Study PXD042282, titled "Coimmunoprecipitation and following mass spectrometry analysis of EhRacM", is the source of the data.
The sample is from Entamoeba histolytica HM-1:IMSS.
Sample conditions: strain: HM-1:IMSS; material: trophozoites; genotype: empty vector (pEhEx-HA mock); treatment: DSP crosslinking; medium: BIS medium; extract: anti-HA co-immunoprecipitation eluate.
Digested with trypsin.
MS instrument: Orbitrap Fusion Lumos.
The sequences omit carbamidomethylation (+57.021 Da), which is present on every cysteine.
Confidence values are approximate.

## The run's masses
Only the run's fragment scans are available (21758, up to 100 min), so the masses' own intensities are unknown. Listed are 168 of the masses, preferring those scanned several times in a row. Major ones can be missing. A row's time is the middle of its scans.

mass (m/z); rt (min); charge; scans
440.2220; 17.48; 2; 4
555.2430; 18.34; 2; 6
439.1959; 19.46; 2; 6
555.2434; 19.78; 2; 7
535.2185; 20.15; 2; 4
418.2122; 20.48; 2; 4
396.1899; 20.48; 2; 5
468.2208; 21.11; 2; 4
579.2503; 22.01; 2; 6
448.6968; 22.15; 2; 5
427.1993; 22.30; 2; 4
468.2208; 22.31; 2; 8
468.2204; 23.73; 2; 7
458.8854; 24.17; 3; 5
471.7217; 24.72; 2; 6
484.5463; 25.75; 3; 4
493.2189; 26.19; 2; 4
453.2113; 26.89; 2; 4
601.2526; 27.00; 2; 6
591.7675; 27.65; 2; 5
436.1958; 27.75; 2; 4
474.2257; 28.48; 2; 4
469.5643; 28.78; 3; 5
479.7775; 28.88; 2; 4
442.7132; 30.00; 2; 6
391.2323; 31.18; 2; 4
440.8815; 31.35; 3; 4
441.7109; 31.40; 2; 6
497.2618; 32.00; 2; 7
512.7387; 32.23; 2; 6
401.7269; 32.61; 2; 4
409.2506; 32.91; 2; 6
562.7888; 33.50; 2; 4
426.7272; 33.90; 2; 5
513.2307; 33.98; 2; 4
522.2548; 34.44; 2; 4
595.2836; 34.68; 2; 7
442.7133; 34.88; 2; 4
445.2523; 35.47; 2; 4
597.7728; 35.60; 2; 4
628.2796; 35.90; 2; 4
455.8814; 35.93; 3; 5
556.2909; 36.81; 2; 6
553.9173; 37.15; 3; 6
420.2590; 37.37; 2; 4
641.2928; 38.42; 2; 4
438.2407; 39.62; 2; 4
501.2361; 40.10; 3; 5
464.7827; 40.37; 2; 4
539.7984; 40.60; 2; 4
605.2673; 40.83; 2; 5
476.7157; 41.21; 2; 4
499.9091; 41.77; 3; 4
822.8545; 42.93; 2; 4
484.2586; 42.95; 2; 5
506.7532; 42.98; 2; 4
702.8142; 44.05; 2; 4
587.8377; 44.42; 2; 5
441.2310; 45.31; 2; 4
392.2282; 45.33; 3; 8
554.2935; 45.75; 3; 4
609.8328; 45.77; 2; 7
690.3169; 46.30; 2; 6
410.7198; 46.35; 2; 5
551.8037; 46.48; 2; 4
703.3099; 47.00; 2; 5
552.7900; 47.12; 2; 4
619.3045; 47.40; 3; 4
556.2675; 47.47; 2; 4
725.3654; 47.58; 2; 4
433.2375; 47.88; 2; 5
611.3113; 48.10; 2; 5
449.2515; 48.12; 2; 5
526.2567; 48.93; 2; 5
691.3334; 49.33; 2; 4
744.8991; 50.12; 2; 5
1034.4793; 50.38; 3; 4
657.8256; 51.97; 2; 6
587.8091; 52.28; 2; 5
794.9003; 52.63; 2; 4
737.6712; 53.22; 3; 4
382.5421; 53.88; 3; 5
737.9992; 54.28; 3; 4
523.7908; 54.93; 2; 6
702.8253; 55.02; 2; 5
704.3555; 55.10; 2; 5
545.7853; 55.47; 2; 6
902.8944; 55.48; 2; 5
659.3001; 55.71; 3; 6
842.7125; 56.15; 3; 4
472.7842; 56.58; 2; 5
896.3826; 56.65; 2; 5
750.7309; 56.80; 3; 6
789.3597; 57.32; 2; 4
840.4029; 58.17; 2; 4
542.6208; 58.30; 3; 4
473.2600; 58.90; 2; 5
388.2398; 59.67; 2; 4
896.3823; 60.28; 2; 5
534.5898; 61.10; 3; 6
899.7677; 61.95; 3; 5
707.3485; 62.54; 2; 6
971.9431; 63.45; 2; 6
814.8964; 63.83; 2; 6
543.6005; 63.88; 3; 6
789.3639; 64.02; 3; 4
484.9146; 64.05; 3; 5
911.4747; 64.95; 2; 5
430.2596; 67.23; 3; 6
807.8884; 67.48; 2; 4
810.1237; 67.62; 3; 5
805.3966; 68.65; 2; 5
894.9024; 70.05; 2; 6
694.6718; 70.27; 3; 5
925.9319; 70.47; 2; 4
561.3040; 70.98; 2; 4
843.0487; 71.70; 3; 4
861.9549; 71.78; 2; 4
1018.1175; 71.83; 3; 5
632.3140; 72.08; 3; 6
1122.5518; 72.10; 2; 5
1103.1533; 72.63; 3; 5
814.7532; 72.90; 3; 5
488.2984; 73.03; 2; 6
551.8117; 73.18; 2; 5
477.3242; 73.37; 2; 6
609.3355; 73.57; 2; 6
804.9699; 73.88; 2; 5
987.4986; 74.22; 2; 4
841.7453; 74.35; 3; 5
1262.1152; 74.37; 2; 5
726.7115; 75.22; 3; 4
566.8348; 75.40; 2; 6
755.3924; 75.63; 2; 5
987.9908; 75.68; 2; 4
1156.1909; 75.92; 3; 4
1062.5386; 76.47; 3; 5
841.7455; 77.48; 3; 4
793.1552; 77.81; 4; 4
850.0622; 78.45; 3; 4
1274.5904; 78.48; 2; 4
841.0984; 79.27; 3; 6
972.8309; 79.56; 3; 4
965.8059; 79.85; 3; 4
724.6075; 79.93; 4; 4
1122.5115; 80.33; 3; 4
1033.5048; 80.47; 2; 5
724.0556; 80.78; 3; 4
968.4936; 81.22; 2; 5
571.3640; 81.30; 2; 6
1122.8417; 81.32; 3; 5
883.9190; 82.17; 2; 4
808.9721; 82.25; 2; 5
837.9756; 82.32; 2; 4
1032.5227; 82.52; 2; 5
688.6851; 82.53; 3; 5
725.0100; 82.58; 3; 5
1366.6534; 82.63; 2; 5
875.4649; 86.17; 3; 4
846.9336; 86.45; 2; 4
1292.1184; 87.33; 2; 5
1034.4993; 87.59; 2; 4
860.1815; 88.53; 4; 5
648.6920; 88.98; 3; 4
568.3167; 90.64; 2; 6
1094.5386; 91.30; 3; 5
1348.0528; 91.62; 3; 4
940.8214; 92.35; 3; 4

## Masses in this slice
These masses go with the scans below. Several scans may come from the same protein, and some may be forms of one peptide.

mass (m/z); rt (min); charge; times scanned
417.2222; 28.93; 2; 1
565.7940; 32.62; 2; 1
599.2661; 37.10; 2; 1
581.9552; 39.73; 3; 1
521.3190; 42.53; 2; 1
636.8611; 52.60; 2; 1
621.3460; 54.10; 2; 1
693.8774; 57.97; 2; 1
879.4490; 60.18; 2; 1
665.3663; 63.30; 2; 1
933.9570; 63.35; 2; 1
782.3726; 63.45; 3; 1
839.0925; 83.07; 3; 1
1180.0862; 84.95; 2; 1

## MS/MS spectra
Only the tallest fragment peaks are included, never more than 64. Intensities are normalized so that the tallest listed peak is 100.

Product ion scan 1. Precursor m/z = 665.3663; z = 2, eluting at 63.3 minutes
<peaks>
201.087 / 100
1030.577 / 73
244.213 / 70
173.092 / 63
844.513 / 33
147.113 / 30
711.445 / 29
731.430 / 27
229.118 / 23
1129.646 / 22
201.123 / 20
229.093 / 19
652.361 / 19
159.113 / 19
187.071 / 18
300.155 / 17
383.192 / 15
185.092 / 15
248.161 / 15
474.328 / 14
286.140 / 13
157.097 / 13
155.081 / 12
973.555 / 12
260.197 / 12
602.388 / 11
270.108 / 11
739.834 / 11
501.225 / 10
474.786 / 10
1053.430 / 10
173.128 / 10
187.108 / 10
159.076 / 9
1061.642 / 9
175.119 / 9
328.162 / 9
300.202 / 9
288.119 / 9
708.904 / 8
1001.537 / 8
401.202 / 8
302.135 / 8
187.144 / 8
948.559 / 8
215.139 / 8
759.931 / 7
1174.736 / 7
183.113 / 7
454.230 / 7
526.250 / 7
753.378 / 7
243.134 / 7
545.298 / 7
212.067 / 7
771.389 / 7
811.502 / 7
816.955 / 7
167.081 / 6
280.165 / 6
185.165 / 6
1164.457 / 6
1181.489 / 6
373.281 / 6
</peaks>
Peptide: AEVGELEQTLIK
Posterior probability: 0.99
From: Myosin heavy chain (EHI_140720, C4M3P4)
Peak identities: 147.113: y1; 157.097: int. VG; 159.076: int. GE-CO; 173.092: a2; 187.071: int. GE; 187.144: int. TL-CO; 201.087: b2; 201.123: int. EV-CO; 215.139: int. TL; 229.118: int. EV; 243.134: int. EL; 260.197: y2; 286.140: int. EVG; 300.155: b3; 373.281: y3; 474.328: y4; 602.388: y5; 731.430: y6; 844.513: y7; 973.555: y8; 1030.577: y9; 1129.646: y10

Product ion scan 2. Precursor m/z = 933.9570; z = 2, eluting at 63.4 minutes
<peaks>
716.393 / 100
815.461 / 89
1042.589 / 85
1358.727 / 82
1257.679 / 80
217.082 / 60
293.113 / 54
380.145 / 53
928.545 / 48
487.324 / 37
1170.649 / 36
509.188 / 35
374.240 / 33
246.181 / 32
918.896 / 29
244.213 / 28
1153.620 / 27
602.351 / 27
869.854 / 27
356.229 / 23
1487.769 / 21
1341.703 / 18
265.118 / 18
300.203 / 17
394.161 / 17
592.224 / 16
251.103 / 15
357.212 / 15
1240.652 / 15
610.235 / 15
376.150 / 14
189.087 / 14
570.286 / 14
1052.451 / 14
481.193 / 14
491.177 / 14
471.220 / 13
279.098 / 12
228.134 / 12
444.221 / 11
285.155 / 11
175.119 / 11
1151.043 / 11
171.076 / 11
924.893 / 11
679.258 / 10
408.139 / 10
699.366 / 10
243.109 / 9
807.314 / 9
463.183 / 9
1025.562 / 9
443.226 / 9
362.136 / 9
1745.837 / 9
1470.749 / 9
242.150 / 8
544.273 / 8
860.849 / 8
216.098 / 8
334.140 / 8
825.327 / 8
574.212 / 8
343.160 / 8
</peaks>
Peptide: TDYETSQNLVNDLQVK
Posterior probability: 0.99
From: Myosin heavy chain (EHI_140720, C4M3P4)
Peak identities: 189.087: a2; 216.098: int. SQ; 217.082: b2; 228.134: int. NL; 242.150: int. LQ; 243.109: int. QN; 246.181: y2; 251.103: int. DY-CO; 265.118: int. YE-CO; 279.098: int. DY; 293.113: int. YE; 343.160: int. NDL; 356.229: y3-H2O; 357.212: y3-NH3; 362.136: b3-H2O; 374.240: y3; 376.150: int. YET-H2O; 380.145: b3; 394.161: int. YET; 408.139: int. DYE; 443.226: int. SQNL; 471.220: int. NDLQ; 481.193: a4; 487.324: y4; 491.177: b4-H2O; 509.188: b4; 592.224: b5-H2O; 602.351: y5; 610.235: b5; 679.258: b6-H2O; 699.366: y6-NH3; 716.393: y6; 807.314: b7-H2O; 815.461: y7; 825.327: b7; 928.545: y8; 1025.562: y9-NH3; 1042.589: y9; 1052.451: b9; 1153.620: y10-NH3; 1170.649: y10; 1240.652: y11-NH3; 1257.679: y11; 1341.703: y12-NH3; 1358.727: y12; 1470.749: y13-NH3; 1487.769: y13

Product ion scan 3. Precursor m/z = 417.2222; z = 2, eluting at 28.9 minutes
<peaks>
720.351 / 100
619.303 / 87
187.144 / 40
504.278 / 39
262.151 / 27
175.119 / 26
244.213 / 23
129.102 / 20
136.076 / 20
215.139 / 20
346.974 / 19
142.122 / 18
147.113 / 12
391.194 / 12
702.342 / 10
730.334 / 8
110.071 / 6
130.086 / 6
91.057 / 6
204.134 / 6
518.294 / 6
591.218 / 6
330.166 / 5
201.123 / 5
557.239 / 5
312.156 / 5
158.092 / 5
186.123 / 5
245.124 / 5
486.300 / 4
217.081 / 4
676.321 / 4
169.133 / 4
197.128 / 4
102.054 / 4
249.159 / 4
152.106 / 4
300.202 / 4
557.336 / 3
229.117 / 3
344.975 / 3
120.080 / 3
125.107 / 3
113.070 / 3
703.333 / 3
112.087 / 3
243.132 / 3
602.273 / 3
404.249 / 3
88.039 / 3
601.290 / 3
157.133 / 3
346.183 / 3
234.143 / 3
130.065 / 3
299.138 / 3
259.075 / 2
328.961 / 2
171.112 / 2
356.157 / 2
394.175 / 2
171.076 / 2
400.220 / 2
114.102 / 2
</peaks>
Peptide: ITDLESR
Posterior probability: 0.99
From: Myosin heavy chain (EHI_140720, C4M3P4)
Peak identities: 88.039: imm(D); 102.054: imm(E); 112.087: imm(R-NH3); 158.092: y1-NH3; 175.119: y1; 187.144: a2; 197.128: b2-H2O; 201.123: int. DL-CO; 215.139: b2; 217.081: int. TD; 229.117: int. DL; 243.132: int. LE; 245.124: y2-NH3; 262.151: y2; 312.156: b3-H2O; 330.166: b3; 391.194: y3; 504.278: y4; 601.290: y5-H2O; 602.273: y5-NH3; 619.303: y5; 702.342: y6-H2O; 720.351: y6

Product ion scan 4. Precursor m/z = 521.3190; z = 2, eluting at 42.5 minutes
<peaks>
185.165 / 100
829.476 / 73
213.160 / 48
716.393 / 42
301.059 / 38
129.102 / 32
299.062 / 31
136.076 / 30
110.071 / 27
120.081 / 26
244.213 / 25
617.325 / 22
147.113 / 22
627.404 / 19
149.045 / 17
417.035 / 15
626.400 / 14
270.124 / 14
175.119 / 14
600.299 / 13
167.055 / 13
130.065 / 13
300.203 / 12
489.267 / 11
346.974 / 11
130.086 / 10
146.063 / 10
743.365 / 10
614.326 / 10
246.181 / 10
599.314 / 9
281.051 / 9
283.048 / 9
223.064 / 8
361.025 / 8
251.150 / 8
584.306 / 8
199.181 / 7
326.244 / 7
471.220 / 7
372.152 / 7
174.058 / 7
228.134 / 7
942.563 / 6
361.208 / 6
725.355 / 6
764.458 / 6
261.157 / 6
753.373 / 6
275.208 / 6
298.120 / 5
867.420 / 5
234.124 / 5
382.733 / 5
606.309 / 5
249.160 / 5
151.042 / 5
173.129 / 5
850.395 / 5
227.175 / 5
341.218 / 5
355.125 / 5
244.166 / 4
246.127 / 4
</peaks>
Peptide: VIIVQQDVK
Posterior probability: 0.99
From: Myosin heavy chain (EHI_140720, C4M3P4)
Peak identities: 129.102: y1-H2O; 130.086: y1-NH3; 147.113: y1; 185.165: a2; 199.181: int. II-CO; 213.160: b2; 227.175: int. II; 228.134: int. VQ; 246.181: y2; 326.244: b3; 341.218: int. IVQ; 361.208: y3; 372.152: int. QQD; 471.220: int. VQQD; 489.267: y4; 599.314: y5-H2O; 600.299: y5-NH3; 617.325: y5; 716.393: y6; 829.476: y7; 942.563: y8

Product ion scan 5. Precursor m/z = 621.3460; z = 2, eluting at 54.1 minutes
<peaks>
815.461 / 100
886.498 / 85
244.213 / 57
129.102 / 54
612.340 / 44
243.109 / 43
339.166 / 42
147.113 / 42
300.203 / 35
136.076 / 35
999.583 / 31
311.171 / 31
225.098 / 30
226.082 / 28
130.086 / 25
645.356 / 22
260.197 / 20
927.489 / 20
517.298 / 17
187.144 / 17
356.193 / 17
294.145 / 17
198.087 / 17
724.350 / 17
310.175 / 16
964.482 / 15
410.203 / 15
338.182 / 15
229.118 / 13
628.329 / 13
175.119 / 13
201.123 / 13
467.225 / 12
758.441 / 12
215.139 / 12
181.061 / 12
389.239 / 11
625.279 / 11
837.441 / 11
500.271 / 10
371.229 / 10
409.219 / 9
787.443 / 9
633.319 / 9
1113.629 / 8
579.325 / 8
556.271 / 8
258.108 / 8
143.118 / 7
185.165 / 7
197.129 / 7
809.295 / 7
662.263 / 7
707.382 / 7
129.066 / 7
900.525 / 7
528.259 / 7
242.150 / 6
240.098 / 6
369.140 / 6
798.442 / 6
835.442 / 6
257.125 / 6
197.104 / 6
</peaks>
Peptide: QNLAGLQQELK
Posterior probability: 0.99
From: Myosin heavy chain (EHI_140720, C4M3P4)
Peak identities: 129.066: int. AG; 129.102: y1-H2O; 130.086: y1-NH3; 147.113: y1; 225.098: b2-H2O; 226.082: b2-NH3; 240.098: int. QE-H2O; 242.150: int. LQ; 243.109: b2; 257.125: int. QQ; 258.108: int. QE; 260.197: y2; 338.182: b3-H2O; 339.166: b3-NH3; 356.193: b3; 371.229: y3-H2O; 389.239: y3; 409.219: b4-H2O; 410.203: b4-NH3; 467.225: b5-NH3; 500.271: y4-NH3; 517.298: y4; 579.325: b6-H2O; 612.340: prec-H2O 2+; 628.329: y5-NH3; 645.356: y5; 707.382: b7-H2O; 758.441: y6; 798.442: y7-NH3; 815.461: y7; 835.442: b8-H2O; 886.498: y8; 964.482: b9-H2O; 999.583: y9; 1113.629: y10
Probably co-isolated: SSKDEDM[Oxidation]LTLVEADYK, 3+, precursor 620.62. Ions: 310.175: y2; 625.279: y5; 662.263: b6; 724.350: y6; 809.295: b7; 837.441: y7

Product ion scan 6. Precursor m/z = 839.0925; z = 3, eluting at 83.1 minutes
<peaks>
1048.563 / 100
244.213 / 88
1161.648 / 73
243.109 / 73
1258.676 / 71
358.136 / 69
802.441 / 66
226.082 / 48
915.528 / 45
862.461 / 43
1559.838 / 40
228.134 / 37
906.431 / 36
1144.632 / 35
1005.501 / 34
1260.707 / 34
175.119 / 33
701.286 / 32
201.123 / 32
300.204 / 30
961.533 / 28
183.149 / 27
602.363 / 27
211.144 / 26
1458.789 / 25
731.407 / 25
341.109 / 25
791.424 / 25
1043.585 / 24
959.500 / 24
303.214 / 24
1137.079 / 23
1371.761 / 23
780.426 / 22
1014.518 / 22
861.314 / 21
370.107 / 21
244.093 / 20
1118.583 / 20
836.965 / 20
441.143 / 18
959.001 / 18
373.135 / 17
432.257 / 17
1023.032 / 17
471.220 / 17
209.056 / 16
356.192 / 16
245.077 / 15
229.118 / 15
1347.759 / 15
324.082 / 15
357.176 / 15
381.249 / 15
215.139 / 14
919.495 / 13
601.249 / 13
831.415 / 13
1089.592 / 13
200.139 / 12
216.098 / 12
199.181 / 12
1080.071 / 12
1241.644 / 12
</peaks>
Peptide: NQDLQDEITSINTQLAEAVEKR
Posterior probability: 0.99
From: Myosin heavy chain (EHI_140720, C4M3P4)
Peak identities: 175.119: y1; 200.139: int. IN-CO; 201.123: int. SI; 215.139: int. IT; 216.098: int. NT; 226.082: b2-NH3; 228.134: int. IN; 229.118: int. DL; 243.109: b2; 244.093: int. QD; 245.077: int. DE; 303.214: y2; 341.109: b3-NH3; 357.176: int. QDL; 358.136: b3; 373.135: int. QDE; 432.257: y3; 471.220: b4; 602.363: y5; 731.407: y6; 780.426: y14 2+; 802.441: y7; 836.965: y15 2+; 915.528: y8; 959.001: y17 2+; 959.500: y17 2+ 13C; 1014.518: y18-NH3 2+; 1023.032: y18 2+; 1043.585: y9; 1137.079: y20 2+; 1144.632: y10; 1241.644: y11-NH3; 1258.676: y11; 1371.761: y12; 1458.789: y13; 1559.838: y14

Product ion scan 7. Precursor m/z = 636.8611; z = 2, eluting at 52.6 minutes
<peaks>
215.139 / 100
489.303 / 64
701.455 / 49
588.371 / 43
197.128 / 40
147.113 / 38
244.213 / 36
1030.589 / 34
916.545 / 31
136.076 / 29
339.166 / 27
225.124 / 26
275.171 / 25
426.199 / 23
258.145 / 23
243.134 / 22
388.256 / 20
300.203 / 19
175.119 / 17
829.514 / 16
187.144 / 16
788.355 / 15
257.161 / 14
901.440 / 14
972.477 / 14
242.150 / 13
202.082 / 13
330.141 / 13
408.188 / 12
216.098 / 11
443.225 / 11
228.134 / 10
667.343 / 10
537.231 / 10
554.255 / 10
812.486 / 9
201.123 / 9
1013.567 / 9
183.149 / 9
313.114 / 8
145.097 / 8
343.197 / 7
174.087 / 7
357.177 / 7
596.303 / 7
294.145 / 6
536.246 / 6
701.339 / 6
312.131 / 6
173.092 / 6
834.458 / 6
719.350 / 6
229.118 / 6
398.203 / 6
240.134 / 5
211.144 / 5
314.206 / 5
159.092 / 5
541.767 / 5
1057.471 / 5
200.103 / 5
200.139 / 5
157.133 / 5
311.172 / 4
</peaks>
Peptide: ELNSQLVTLQK
Posterior probability: 0.99
From: Myosin heavy chain (EHI_140720, C4M3P4)
Peak identities: 147.113: y1; 174.087: int. NS-CO; 200.139: int. LN-CO; 201.123: int. VT; 202.082: int. NS; 215.139: a2; 216.098: int. SQ; 225.124: b2-H2O; 228.134: int. LN; 242.150: int. QL; 243.134: b2; 257.161: y2-H2O; 258.145: y2-NH3; 275.171: y2; 312.131: int. NSQ-H2O; 314.206: int. LVT; 330.141: int. NSQ; 339.166: b3-H2O; 343.197: int. TLQ; 357.177: b3; 388.256: y3; 426.199: b4-H2O; 443.225: int. LNSQ; 489.303: y4; 554.255: b5-H2O; 588.371: y5; 667.343: b6-H2O; 701.455: y6; 812.486: y7-NH3; 829.514: y7; 916.545: y8; 1013.567: y9-NH3; 1030.589: y9

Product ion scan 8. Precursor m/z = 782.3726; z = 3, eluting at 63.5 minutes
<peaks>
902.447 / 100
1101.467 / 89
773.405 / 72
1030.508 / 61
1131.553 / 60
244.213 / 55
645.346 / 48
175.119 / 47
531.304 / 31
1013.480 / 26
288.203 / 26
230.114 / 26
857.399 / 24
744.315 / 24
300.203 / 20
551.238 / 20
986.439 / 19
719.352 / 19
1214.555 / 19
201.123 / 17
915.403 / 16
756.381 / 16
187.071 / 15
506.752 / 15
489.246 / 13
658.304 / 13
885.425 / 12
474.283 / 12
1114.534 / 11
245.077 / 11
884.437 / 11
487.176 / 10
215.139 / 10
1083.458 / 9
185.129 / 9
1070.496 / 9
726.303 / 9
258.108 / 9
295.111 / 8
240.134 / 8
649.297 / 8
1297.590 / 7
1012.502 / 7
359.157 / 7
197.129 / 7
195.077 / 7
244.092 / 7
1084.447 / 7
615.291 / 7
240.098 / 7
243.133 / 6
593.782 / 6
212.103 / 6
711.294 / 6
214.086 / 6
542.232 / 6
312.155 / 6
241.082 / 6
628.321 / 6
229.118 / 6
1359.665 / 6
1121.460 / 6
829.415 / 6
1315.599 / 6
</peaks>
Peptide: ADGNEKEIEDITQEQNGWIR
Posterior probability: 0.99
From: Myosin heavy chain (EHI_140720, C4M3P4)
Peak identities: 175.119: y1; 187.071: b2; 197.129: int. IT-H2O; 201.123: int. DI-CO; 212.103: int. TQ-H2O; 215.139: int. IT; 229.118: int. DI; 230.114: int. TQ; 240.098: int. QE-H2O; 243.133: int. EI; 244.092: b3; 245.077: int. ED; 258.108: int. QE; 288.203: y2; 359.157: int. TQE; 474.283: y3; 487.176: b5; 506.752: y8-H2O 2+; 531.304: y4; 542.232: b10-H2O 2+; 551.238: b10 2+; 628.321: y5-NH3; 645.346: y5; 649.297: b12-H2O 2+; 658.304: b12 2+; 726.303: b7-H2O; 744.315: b7; 756.381: y6-NH3; 773.405: y6; 857.399: b8; 884.437: y7-H2O; 885.425: y7-NH3; 902.447: y7; 986.439: b9; 1012.502: y8-H2O; 1013.480: y8-NH3; 1030.508: y8; 1083.458: b10-H2O; 1084.447: b10-NH3; 1101.467: b10; 1114.534: y9-NH3; 1131.553: y9; 1214.555: b11; 1297.590: b12-H2O; 1315.599: b12; 1359.665: y11

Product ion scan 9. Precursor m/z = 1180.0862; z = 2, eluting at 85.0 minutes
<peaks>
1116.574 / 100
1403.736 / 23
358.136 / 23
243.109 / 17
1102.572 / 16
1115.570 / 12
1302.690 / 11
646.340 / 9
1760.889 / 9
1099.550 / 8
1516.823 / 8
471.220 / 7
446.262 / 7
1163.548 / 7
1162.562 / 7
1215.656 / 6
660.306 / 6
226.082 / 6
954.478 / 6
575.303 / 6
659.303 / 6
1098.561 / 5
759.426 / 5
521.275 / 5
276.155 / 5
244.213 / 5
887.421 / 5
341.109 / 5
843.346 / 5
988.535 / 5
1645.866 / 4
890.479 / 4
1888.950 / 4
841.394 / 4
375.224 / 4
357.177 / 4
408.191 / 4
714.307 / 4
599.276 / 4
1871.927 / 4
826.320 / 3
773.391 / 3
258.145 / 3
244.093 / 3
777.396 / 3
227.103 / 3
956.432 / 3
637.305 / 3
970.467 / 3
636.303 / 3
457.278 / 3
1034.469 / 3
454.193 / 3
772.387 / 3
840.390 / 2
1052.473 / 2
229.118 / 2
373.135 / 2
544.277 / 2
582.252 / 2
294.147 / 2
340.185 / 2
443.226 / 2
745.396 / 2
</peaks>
Compared with scan 6, this peptide measures about 156.10 Da lighter. Recurring here: scan 6's b2, b3 and b4. Shifted by that mass: scan 6's y3 to 276.155 (y2 here), y5 to 446.262 (y4 here), y6 to 575.303 (y5 here), y7 to 646.340 (y6 here), y8 to 759.426 (y7 here).
Peptide: NQDLQDEITSINTQLAEAVEK
Posterior probability: 0.99
From: Myosin heavy chain (EHI_140720, C4M3P4)
Peak identities: 226.082: b2-NH3; 229.118: int. DL; 243.109: b2; 244.093: int. QD; 258.145: y2-H2O; 276.155: y2; 341.109: b3-NH3; 357.177: int. QDL; 358.136: b3; 373.135: int. QDE; 375.224: y3; 443.226: a4; 446.262: y4; 454.193: b4-NH3; 471.220: b4; 575.303: y5; 582.252: b5-NH3; 599.276: b5; 646.340: y6; 714.307: b6; 759.426: y7; 826.320: b7-NH3; 843.346: b7; 956.432: b8; 988.535: y9; 1102.572: y10; 1215.656: y11; 1302.690: y12; 1403.736: y13; 1516.823: y14; 1645.866: y15; 1760.889: y16; 1871.927: y17-NH3; 1888.950: y17

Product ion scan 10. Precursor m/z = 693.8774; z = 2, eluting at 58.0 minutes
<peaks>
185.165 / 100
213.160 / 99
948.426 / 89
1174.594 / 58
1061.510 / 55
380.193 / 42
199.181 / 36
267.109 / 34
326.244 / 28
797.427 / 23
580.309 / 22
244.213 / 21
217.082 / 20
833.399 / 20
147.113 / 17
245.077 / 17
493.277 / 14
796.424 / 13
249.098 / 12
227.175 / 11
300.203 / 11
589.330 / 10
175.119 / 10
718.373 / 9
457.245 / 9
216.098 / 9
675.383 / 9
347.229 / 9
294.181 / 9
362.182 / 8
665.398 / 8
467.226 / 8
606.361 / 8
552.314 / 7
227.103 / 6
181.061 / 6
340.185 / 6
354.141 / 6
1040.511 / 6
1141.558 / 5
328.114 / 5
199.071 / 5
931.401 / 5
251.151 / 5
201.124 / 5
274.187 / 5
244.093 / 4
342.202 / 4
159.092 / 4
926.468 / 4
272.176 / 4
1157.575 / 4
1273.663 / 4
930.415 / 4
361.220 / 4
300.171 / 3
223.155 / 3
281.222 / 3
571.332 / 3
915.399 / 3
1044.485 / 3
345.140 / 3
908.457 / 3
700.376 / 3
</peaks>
Peptide: LVLIDDENQSLK
Posterior probability: 0.99
From: Myosin heavy chain (EHI_140720, C4M3P4)
Peak identities: 147.113: y1; 185.165: a2; 199.181: int. LI-CO; 201.124: int. SL; 213.160: b2; 216.098: int. QS; 217.082: int. DE-CO; 227.175: int. LI; 244.093: int. EN; 245.077: int. DE; 326.244: b3; 342.202: int. LID; 347.229: y3; 589.330: y5; 718.373: y6; 833.399: y7; 930.415: y8-H2O; 931.401: y8-NH3; 948.426: y8; 1044.485: y9-NH3; 1061.510: y9; 1157.575: y10-NH3; 1174.594: y10; 1273.663: y11

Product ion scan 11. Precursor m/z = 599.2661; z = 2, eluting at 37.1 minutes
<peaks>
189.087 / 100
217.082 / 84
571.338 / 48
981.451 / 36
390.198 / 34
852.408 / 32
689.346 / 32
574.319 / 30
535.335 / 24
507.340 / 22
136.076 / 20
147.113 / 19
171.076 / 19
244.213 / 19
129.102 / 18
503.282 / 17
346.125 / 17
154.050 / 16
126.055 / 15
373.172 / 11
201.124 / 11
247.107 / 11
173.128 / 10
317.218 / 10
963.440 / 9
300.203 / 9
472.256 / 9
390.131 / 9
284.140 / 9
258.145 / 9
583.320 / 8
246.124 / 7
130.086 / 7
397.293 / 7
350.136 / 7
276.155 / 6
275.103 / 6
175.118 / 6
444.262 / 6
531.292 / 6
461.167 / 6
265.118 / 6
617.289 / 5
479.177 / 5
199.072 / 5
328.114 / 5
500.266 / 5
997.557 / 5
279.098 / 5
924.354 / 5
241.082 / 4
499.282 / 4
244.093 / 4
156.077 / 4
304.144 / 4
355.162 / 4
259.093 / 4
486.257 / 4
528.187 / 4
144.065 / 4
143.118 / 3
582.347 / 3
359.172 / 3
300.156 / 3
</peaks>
Peptide: SEEYDALNEK
Posterior probability: 0.99
From: Myosin heavy chain (EHI_140720, C4M3P4)
Peak identities: 129.102: y1-H2O; 130.086: y1-NH3; 136.076: imm(Y); 147.113: y1; 189.087: a2; 199.072: b2-H2O; 217.082: b2; 241.082: int. EE-H2O; 244.093: int. NE; 258.145: y2-H2O; 259.093: int. EE; 276.155: y2; 279.098: int. YD; 300.156: int. DAL; 328.114: b3-H2O; 346.125: b3; 350.136: int. YDA; 373.172: y3-NH3; 390.198: y3; 479.177: int. EYDA; 486.257: y4-NH3; 503.282: y4; 574.319: y5; 689.346: y6; 852.408: y7; 963.440: y8-H2O; 981.451: y8

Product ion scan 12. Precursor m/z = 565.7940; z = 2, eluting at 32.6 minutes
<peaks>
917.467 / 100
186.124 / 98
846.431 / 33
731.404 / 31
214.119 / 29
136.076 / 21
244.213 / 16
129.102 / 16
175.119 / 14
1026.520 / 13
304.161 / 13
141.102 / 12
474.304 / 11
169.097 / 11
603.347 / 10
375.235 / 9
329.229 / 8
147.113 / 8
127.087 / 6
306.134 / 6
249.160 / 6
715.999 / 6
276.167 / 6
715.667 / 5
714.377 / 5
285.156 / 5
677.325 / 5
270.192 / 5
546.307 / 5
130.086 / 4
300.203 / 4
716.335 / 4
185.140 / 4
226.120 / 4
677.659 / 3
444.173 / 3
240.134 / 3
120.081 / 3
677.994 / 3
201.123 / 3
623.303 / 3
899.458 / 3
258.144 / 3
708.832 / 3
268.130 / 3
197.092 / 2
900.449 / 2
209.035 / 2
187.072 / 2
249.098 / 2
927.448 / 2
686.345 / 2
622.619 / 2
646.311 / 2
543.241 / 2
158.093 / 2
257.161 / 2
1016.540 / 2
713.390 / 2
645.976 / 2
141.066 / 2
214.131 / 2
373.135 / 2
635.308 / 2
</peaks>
Peptide: NVADQEVVTR
Posterior probability: 0.99
From: Myosin heavy chain (EHI_140720, C4M3P4)
Peak identities: 158.093: y1-NH3; 175.119: y1; 186.124: a2; 187.072: int. AD; 197.092: b2-NH3; 201.123: int. VT; 214.119: b2; 257.161: a3; 268.130: b3-NH3; 276.167: y2; 285.156: b3; 373.135: int. DQE; 375.235: y3; 444.173: int. ADQE; 474.304: y4; 603.347: y5; 713.390: y6-H2O; 714.377: y6-NH3; 731.404: y6; 846.431: y7; 899.458: y8-H2O; 900.449: y8-NH3; 917.467: y8; 1016.540: y9

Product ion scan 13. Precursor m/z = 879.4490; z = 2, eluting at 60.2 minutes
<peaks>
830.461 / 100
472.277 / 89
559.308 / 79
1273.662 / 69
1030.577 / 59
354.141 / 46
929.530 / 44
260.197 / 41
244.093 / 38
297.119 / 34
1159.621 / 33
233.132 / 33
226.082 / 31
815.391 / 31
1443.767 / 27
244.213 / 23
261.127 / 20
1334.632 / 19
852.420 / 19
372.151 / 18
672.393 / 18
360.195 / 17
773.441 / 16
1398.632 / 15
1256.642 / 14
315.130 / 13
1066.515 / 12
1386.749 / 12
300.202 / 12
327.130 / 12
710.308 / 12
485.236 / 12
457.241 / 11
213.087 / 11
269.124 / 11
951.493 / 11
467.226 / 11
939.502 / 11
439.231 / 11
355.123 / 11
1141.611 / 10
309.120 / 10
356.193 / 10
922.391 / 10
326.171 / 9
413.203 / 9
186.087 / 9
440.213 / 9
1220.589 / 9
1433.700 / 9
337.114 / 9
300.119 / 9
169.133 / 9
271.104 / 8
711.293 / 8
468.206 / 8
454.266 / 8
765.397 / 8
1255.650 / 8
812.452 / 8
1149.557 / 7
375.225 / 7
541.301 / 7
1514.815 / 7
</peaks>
Peptide: ENAGLNETVGTISPDLK
Posterior probability: 0.99
From: Myosin heavy chain (EHI_140720, C4M3P4)
Peak identities: 186.087: int. NA; 213.087: int. PD; 226.082: b2-H2O; 244.093: b2; 260.197: y2; 297.119: b3-H2O; 300.119: int. SPD; 315.130: b3; 326.171: int. PDL; 354.141: b4-H2O; 355.123: b4-NH3; 356.193: int. NAGL; 372.151: b4; 375.225: y3; 413.203: int. ISPD; 454.266: y4-H2O; 457.241: a5; 467.226: b5-H2O; 468.206: b5-NH3; 472.277: y4; 485.236: b5; 541.301: y5-H2O; 559.308: y5; 672.393: y6; 710.308: b7-H2O; 711.293: b7-NH3; 773.441: y7; 812.452: y8-H2O; 830.461: y8; 929.530: y9; 1030.577: y10; 1141.611: y11-H2O; 1159.621: y11; 1255.650: y12-H2O; 1256.642: y12-NH3; 1273.662: y12; 1386.749: y13; 1443.767: y14; 1514.815: y15

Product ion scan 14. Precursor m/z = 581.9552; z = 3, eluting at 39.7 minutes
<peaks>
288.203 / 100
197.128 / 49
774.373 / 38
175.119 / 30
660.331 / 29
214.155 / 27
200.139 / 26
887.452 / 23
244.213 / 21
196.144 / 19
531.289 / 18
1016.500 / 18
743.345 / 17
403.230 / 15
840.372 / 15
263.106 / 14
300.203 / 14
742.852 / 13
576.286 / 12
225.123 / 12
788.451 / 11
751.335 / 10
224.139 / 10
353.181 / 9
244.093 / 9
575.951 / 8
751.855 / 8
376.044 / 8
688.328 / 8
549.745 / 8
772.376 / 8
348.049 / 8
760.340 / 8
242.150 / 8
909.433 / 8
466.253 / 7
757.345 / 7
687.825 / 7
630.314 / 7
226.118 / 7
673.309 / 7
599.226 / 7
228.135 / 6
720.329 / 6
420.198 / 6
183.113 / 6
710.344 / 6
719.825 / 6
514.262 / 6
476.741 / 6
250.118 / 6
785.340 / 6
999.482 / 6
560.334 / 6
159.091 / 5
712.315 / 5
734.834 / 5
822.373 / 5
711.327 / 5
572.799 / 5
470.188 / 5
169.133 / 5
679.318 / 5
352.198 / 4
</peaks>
Peptide: QLQDDKELNEQDIR
Posterior probability: 0.99
From: Myosin heavy chain (EHI_140720, C4M3P4)
Peak identities: 175.119: y1; 200.139: int. LN-CO; 214.155: a2; 224.139: b2-H2O; 225.123: b2-NH3; 228.135: int. LN; 242.150: b2; 244.093: int. QD; 288.203: y2; 352.198: b3-H2O; 353.181: b3-NH3; 403.230: y3; 420.198: b7-H2O 2+; 476.741: b8-H2O 2+; 514.262: y4-NH3; 531.289: y4; 572.799: y9 2+; 575.951: prec-H2O 3+; 576.286: prec-H2O 3+ 13C; 630.314: y10 2+; 660.331: y5; 679.318: y11-NH3 2+; 687.825: y11 2+; 688.328: y11 2+ 13C; 710.344: b6-H2O; 711.327: b6-NH3; 719.825: b12-H2O 2+; 720.329: b12-H2O 2+ 13C; 742.852: y12-H2O 2+; 743.345: y12-NH3 2+; 751.855: y12 2+; 757.345: y6-NH3; 774.373: y6; 840.372: b7-NH3; 887.452: y7; 999.482: y8-NH3; 1016.500: y8

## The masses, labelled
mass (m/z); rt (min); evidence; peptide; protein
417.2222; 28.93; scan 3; ITDLESR; Myosin heavy chain (C4M3P4)
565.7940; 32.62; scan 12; NVADQEVVTR; Myosin heavy chain (C4M3P4)
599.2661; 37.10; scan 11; SEEYDALNEK; Myosin heavy chain (C4M3P4)
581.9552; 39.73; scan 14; QLQDDKELNEQDIR; Myosin heavy chain (C4M3P4)
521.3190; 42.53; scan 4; VIIVQQDVK; Myosin heavy chain (C4M3P4)
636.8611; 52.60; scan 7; ELNSQLVTLQK; Myosin heavy chain (C4M3P4)
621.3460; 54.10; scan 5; QNLAGLQQELK; Myosin heavy chain (C4M3P4)
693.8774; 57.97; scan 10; LVLIDDENQSLK; Myosin heavy chain (C4M3P4)
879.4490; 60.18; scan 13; ENAGLNETVGTISPDLK; Myosin heavy chain (C4M3P4)
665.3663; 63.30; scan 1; AEVGELEQTLIK; Myosin heavy chain (C4M3P4)
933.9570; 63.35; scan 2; TDYETSQNLVNDLQVK; Myosin heavy chain (C4M3P4)
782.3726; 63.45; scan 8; ADGNEKEIEDITQEQNGWIR; Myosin heavy chain (C4M3P4)
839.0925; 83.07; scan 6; NQDLQDEITSINTQLAEAVEKR; Myosin heavy chain (C4M3P4)
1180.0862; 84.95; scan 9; NQDLQDEITSINTQLAEAVEK; Myosin heavy chain (C4M3P4)

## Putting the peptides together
- Scans 1, 2, 3, 4, 5, 6, 7, 8, 9, 10, 11, 12, 13 and 14: 14 peptides of Myosin heavy chain (EHI_140720, C4M3P4). These scans cover residues 49-60, 133-143, 198-217, 287-296, 315-330, 424-437, 538-547, 550-577, 695-703, 723-729, 804-815 and 864-885 of its 1312 residues.